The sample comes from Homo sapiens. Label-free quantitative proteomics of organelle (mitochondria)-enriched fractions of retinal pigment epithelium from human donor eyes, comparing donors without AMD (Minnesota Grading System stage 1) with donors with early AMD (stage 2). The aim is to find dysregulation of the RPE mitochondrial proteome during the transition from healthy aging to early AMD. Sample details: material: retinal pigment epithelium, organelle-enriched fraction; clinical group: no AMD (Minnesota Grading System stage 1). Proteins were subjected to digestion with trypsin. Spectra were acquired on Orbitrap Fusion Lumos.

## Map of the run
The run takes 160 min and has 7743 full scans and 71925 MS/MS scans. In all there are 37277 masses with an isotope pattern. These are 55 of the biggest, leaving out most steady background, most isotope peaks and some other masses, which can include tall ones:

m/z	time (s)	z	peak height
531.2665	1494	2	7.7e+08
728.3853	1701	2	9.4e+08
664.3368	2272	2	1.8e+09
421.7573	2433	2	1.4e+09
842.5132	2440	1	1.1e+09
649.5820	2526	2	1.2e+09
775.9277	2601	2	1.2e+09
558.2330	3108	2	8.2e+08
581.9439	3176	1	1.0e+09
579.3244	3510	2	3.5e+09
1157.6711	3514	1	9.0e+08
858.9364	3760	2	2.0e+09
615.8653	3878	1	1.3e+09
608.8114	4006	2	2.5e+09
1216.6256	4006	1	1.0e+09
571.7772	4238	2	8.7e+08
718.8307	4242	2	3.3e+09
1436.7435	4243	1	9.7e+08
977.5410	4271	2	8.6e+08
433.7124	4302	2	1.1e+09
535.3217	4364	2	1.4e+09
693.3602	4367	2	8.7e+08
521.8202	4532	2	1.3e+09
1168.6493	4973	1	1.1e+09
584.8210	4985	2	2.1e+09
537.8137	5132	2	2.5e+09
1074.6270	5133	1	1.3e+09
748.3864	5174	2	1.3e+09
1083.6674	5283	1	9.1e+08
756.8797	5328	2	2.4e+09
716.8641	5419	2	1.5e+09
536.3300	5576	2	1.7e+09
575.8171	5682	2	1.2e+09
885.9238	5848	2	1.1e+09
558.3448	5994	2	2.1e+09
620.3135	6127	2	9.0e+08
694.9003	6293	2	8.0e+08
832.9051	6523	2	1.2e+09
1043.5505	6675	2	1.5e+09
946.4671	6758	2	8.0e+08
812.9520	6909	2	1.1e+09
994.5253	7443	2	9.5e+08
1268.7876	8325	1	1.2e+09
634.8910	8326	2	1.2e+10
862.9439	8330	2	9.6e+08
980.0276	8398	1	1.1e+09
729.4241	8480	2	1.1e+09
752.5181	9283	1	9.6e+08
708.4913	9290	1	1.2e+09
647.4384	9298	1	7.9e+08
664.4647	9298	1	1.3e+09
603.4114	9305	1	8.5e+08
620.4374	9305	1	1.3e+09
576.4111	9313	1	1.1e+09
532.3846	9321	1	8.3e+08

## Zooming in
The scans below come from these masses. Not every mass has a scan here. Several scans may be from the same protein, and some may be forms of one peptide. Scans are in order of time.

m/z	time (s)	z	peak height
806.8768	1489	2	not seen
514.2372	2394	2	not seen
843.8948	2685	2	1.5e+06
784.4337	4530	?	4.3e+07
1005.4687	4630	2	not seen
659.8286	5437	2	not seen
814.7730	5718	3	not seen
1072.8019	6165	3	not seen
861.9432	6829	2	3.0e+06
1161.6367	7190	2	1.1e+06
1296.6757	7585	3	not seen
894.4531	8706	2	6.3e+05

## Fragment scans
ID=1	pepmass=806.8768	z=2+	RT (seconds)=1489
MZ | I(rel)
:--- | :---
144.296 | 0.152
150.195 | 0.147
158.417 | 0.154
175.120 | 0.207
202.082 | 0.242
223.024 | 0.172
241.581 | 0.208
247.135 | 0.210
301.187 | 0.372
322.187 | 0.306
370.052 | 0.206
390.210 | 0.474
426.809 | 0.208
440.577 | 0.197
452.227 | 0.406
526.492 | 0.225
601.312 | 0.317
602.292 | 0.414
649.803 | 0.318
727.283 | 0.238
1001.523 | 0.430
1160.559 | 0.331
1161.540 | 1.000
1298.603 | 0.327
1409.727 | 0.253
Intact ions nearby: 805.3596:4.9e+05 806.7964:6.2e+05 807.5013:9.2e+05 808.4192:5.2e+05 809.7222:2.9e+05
Candidates:
- SNIHC[Carbamidomethyl]NTIAPN[Deamidated]AGSR (fairly high)
Protein: Peroxisomal multifunctional enzyme type 2 (HSD17B4, P51659)
Marked peaks: 175.120 y(1); 202.082 b(2); 390.210 y(4); 452.227 b(4); 602.292 y(6); 649.803 y(12)++; 1161.540 y(11); 1298.603 y(12)

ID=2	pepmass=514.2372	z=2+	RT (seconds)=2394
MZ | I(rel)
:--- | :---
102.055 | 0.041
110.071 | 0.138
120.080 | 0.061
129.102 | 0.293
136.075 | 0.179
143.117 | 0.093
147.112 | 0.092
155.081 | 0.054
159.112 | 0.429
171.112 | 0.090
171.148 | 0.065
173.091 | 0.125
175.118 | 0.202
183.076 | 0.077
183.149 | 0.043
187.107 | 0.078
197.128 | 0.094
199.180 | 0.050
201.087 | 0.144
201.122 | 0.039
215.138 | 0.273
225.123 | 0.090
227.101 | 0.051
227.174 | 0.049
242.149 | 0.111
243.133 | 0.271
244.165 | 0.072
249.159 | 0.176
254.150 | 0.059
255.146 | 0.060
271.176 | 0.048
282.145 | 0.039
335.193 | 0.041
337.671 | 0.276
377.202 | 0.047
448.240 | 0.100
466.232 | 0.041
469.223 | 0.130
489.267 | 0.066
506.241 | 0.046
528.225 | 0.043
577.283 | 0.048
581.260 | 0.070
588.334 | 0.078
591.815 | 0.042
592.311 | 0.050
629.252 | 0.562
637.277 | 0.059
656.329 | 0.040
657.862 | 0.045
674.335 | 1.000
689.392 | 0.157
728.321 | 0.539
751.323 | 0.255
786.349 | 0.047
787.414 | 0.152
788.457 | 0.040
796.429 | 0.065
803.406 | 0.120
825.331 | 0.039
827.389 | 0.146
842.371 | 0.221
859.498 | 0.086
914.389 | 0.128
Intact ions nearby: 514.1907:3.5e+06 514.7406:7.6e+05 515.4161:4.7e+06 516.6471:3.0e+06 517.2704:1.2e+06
Candidates:
- IYNMEMAR (fairly high)
Protein: Small ribosomal subunit protein bS21m (MRPS21, P82921)
Marked peaks: 102.055 E immonium; 136.075 Y immonium; 175.118 y(1); 249.159 a(2); 377.202 y(3); 506.241 y(4); 637.277 y(5); 751.323 y(6); 914.389 y(7)

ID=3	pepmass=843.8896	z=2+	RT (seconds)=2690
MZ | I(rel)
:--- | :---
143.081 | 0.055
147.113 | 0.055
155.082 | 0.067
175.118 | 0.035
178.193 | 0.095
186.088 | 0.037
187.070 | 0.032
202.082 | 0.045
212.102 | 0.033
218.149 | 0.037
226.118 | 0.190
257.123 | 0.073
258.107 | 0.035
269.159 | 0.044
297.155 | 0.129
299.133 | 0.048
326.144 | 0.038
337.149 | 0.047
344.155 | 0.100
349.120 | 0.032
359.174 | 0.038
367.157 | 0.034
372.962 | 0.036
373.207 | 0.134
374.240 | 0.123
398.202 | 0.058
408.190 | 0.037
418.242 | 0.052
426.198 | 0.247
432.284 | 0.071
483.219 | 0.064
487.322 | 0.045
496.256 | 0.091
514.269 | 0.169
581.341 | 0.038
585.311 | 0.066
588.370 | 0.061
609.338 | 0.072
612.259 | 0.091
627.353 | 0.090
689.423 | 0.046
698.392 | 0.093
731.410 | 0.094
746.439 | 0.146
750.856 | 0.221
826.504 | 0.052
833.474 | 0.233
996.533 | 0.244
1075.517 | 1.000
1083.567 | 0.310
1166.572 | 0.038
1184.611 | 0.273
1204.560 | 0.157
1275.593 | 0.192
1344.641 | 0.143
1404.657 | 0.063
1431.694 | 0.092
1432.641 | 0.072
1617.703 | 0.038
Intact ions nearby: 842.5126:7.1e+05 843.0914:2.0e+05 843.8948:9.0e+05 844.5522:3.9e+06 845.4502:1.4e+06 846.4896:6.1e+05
Candidates:
- GEPGAAEPSAC[Carbamidomethyl]LEAATR (fairly high)
Protein: Uncharacterized protein KIAA2013 (KIAA2013, Q8IYS2)
Marked peaks: 175.118 y(1); 187.070 b(2); 226.118 int(PGA); 297.155 int(PGAA); 418.242 y(4); 426.198 int(PGAAE); 483.219 b(6); 612.259 b(7); 750.856 y(15)++; 1075.517 y(10); 1204.560 y(11); 1275.593 y(12)

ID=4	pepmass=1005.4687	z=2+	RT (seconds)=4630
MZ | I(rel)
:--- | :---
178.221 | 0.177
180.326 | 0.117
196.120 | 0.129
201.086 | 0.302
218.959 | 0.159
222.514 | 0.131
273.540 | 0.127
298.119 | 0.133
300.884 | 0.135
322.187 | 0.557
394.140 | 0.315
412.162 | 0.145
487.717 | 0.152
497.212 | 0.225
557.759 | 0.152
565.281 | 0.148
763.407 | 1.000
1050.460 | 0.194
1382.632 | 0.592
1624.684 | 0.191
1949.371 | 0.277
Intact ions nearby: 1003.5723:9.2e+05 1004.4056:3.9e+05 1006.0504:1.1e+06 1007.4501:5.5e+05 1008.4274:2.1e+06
Candidates:
- QWAEIGFQGDDPKTDFR (low)
Protein: ELMO domain-containing protein 2 (ELMOD2, Q8IZ81), if the peptide is right
Marked peaks: 201.086 int(AE); 298.119 b(2)-NH3; 322.187 y(2); 497.212 b(4)-H2O; 763.407 y(6); 1382.632 y(12)

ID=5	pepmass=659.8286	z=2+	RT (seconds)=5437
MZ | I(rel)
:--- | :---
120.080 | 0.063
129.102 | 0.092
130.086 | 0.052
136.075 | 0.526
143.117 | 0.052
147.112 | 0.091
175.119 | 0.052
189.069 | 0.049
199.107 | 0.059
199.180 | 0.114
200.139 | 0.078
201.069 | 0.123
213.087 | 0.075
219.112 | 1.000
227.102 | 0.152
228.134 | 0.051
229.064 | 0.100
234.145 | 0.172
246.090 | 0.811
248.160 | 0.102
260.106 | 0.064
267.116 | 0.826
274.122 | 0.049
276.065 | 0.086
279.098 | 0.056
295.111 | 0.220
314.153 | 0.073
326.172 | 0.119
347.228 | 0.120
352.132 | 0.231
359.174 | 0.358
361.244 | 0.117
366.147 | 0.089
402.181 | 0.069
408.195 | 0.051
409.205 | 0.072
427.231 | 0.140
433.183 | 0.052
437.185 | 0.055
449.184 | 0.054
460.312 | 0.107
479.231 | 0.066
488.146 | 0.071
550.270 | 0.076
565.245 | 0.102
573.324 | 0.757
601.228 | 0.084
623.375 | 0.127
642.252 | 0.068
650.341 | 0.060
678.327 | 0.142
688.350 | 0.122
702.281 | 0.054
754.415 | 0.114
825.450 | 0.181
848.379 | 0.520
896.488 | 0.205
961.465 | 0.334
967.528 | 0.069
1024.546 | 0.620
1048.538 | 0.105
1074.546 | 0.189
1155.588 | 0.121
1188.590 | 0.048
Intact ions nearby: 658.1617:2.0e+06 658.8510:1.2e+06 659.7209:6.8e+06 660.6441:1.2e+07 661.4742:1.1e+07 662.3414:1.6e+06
Candidates:
- YMGAAAMYLISK (high)
Protein: Prostaglandin E synthase 2 (PTGES2, Q9H7Z7)
Marked peaks: 129.102 y(1)-H2O; 130.086 y(1)-NH3; 136.075 Y immonium; 147.112 y(1); 234.145 y(2); 260.106 int(MGA); 267.116 a(2); 274.122 int(AAM); 295.111 b(2); 347.228 y(3); 352.132 b(3); 366.147 int(AMY); 408.195 int(MYL); 437.185 int(AAMY); 460.312 y(4); 479.231 int(AMYL); 565.245 b(6); 623.375 y(5); 754.415 y(6); 825.450 y(7); 896.488 y(8); 967.528 y(9); 1024.546 y(10); 1155.588 y(11)

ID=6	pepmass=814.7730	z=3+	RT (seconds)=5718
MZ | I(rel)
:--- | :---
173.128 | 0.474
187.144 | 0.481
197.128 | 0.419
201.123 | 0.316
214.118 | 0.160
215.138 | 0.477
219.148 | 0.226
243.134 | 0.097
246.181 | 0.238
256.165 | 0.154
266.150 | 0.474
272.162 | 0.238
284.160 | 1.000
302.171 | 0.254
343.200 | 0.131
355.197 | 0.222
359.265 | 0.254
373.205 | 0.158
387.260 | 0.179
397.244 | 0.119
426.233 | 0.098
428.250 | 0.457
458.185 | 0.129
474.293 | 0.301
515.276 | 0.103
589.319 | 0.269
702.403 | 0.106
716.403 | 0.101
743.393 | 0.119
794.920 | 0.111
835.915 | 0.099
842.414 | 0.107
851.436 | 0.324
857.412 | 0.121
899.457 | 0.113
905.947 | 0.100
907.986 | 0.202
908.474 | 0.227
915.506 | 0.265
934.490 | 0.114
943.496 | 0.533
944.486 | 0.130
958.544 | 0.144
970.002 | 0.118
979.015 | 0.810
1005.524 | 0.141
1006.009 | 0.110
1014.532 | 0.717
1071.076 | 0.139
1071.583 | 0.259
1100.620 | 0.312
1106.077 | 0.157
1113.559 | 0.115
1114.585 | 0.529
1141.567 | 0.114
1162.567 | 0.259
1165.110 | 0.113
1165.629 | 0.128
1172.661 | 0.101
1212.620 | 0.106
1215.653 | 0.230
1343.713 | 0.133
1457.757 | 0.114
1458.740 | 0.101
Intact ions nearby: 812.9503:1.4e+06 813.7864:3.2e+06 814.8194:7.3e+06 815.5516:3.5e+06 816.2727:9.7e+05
Candidates:
- LTSLAAALDENKDGKVNIDDLVK (high)
Protein: Mitochondrial proton/calcium exchanger protein (LETM1, O95202)
Marked peaks: 173.128 int(SL-CO); 187.144 a(2); 197.128 b(2)-H2O; 201.123 int(SL); 214.118 int(VN); 215.138 b(2); 246.181 y(2); 256.165 int(LAA); 272.162 int(SLA); 284.160 b(3)-H2O; 302.171 b(3); 343.200 int(SLAA); 359.265 y(3); 373.205 int(TSLA); 397.244 b(4)-H2O; 458.185 int(NIDD); 474.293 y(4); 589.319 y(5); 702.403 y(6); 743.393 y(21)+++; 851.436 y(15)++; 899.457 y(16)-NH3++; 907.986 y(16)++; 915.506 y(8); 934.490 y(17)-H2O++; 943.496 y(17)++; 970.002 y(18)-H2O++; 979.015 y(18)++; 1005.524 y(19)-H2O++; 1006.009 y(19)-NH3++; 1014.532 y(19)++; 1071.076 y(20)++; 1071.583 y(20)++ M+1; 1100.620 y(10); 1106.077 y(21)-NH3++; 1114.585 y(21)++; 1165.110 y(22)++; 1215.653 y(11)

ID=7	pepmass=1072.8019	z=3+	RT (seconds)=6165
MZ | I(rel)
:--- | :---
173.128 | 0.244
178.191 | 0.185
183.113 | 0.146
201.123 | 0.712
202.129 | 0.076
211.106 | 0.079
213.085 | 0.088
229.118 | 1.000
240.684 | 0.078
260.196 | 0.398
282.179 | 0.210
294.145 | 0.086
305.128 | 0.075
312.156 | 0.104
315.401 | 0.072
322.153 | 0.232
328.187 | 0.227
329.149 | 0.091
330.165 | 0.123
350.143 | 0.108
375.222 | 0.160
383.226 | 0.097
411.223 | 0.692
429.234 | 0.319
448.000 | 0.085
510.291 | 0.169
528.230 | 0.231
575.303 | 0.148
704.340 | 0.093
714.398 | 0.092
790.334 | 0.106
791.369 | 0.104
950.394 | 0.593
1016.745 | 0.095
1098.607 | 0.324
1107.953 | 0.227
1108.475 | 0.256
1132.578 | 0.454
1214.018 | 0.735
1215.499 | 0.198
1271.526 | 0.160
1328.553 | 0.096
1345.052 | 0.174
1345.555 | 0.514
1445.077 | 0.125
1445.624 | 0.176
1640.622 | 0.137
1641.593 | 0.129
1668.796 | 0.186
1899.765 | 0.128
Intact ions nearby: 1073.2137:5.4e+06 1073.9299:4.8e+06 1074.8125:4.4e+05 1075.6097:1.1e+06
Candidates:
- VEVTVFDPDSLDPDRC[Carbamidomethyl]ESC[Carbamidomethyl]YGAEAEDIK (fairly high)
Protein: Endoplasmic reticulum-Golgi intermediate compartment protein 3 (ERGIC3, Q9Y282)
Marked peaks: 201.123 a(2); 202.129 a(2) M+1; 211.106 b(2)-H2O; 213.085 int(DP); 229.118 b(2); 260.196 y(2); 312.156 int(EVT-H2O); 328.187 b(3); 330.165 int(EVT); 375.222 y(3); 411.223 b(4)-H2O; 429.234 b(4); 510.291 b(5)-H2O; 528.230 int(PDSLD); 575.303 y(5); 704.340 y(6); 950.394 y(16)++; 1107.953 y(19)++; 1214.018 y(21)++; 1271.526 y(22)++; 1345.052 y(23)++; 1345.555 y(23)++ M+1; 1668.796 b(15)-NH3; 1899.765 y(16)

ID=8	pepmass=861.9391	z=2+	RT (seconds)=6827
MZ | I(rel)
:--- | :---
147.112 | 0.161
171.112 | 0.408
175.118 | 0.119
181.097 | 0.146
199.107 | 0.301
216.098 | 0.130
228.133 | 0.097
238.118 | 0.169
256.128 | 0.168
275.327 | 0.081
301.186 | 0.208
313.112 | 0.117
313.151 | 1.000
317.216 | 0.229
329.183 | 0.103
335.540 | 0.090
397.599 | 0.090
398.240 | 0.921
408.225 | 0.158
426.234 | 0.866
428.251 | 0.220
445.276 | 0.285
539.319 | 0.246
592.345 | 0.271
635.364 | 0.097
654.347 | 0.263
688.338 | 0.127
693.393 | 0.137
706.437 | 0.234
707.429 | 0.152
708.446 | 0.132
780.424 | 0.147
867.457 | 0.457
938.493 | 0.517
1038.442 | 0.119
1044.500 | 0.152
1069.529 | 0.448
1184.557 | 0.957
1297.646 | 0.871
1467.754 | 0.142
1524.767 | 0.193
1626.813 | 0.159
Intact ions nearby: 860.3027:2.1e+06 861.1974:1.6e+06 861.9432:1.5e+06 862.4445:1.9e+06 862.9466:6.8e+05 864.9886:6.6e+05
Candidates:
- PTGGIIDMASSTFQGIK (high)
Protein: Intermembrane lipid transfer protein VPS13A (VPS13A, Q96RL7)
Marked peaks: 147.112 y(1); 171.112 a(2); 181.097 b(2)-H2O; 199.107 b(2); 216.098 int(TGG); 228.133 a(3); 238.118 b(3)-H2O; 256.128 b(3); 313.151 b(4); 317.216 y(3); 329.183 int(TGGI); 398.240 a(5); 408.225 b(5)-H2O; 426.234 b(5); 428.251 y(4)-NH3; 445.276 y(4); 539.319 b(6); 592.345 y(5); 654.347 b(7); 693.393 y(6); 780.424 y(7); 867.457 y(8); 938.493 y(9); 1069.529 y(10); 1184.557 y(11); 1297.646 y(12); 1467.754 y(14); 1524.767 y(15)

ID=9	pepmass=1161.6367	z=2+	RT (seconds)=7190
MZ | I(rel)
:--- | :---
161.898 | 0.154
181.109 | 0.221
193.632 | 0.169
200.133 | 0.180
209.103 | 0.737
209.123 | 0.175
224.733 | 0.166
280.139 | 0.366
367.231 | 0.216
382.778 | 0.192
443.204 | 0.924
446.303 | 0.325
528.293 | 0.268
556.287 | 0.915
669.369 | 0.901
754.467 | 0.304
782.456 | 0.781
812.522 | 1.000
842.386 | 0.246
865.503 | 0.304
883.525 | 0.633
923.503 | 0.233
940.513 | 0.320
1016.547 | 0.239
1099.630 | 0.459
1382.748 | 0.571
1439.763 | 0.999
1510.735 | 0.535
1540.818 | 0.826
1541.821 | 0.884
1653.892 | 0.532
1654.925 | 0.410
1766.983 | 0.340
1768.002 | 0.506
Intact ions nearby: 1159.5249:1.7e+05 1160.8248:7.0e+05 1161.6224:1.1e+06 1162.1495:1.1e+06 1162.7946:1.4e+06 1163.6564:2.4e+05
Candidates:
- HAAYILLTGPADSEAPGLVSVIK (high)
Protein: Protein FAM234A (FAM234A, Q9H0X4)
Marked peaks: 181.109 a(2); 209.103 b(2); 280.139 b(3); 367.231 int(PGLV); 443.204 b(4); 528.293 a(5); 556.287 b(5); 669.369 b(6); 782.456 b(7); 812.522 y(8); 940.513 b(9); 1099.630 y(11); 1382.748 y(14); 1439.763 y(15); 1510.735 b(15); 1540.818 y(16); 1541.821 y(16) M+1; 1653.892 y(17); 1766.983 y(18)

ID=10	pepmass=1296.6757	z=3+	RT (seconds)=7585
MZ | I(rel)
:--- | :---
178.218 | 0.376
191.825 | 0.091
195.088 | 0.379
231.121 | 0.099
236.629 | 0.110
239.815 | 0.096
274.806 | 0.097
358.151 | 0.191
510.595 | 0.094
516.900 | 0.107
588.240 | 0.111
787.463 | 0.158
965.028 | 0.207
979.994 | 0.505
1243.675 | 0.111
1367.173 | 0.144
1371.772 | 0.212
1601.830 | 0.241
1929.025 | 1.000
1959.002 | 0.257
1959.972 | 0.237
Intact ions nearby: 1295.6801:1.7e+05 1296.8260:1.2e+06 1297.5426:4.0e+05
Candidates: unassigned

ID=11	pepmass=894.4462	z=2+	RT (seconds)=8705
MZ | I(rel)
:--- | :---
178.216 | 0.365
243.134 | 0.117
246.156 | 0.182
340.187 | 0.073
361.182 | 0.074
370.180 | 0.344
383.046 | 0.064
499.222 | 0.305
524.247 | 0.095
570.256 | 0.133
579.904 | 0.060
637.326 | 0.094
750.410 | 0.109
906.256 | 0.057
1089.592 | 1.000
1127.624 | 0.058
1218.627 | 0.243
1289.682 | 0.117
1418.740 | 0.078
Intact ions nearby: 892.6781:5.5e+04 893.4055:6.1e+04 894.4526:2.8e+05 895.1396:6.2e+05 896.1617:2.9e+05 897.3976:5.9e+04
Candidates:
- C[Pyro-carbamidomethyl]IIEAEPLEIIYDAR (medium)
Protein: Intermembrane lipid transfer protein VPS13A (VPS13A, Q96RL7), if the peptide is right
Marked peaks: 243.134 int(IE); 246.156 y(2); 340.187 int(EPL); 361.182 y(3); 370.180 b(3); 499.222 b(4); 524.247 y(4); 570.256 b(5); 637.326 y(5); 750.410 y(6); 1089.592 y(9); 1218.627 y(10); 1289.682 y(11); 1418.740 y(12)

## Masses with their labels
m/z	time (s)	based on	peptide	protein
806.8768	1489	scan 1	SNIHC[Carbamidomethyl]NTIAPN[Deamidated]AGSR	HSD17B4
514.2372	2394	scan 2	IYNMEMAR	MRPS21
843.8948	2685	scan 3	GEPGAAEPSAC[Carbamidomethyl]LEAATR	KIAA2013
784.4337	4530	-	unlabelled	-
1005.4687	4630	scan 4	QWAEIGFQGDDPKTDFR (uncertain)	ELMOD2, if the peptide is right
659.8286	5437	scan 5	YMGAAAMYLISK	PTGES2
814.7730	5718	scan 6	LTSLAAALDENKDGKVNIDDLVK	LETM1
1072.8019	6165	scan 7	VEVTVFDPDSLDPDRC[Carbamidomethyl]ESC[Carbamidomethyl]YGAEAEDIK	ERGIC3
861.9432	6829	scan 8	PTGGIIDMASSTFQGIK	VPS13A
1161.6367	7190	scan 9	HAAYILLTGPADSEAPGLVSVIK	FAM234A
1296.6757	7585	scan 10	unlabelled	-
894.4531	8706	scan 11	C[Pyro-carbamidomethyl]IIEAEPLEIIYDAR (uncertain)	VPS13A, if the peptide is right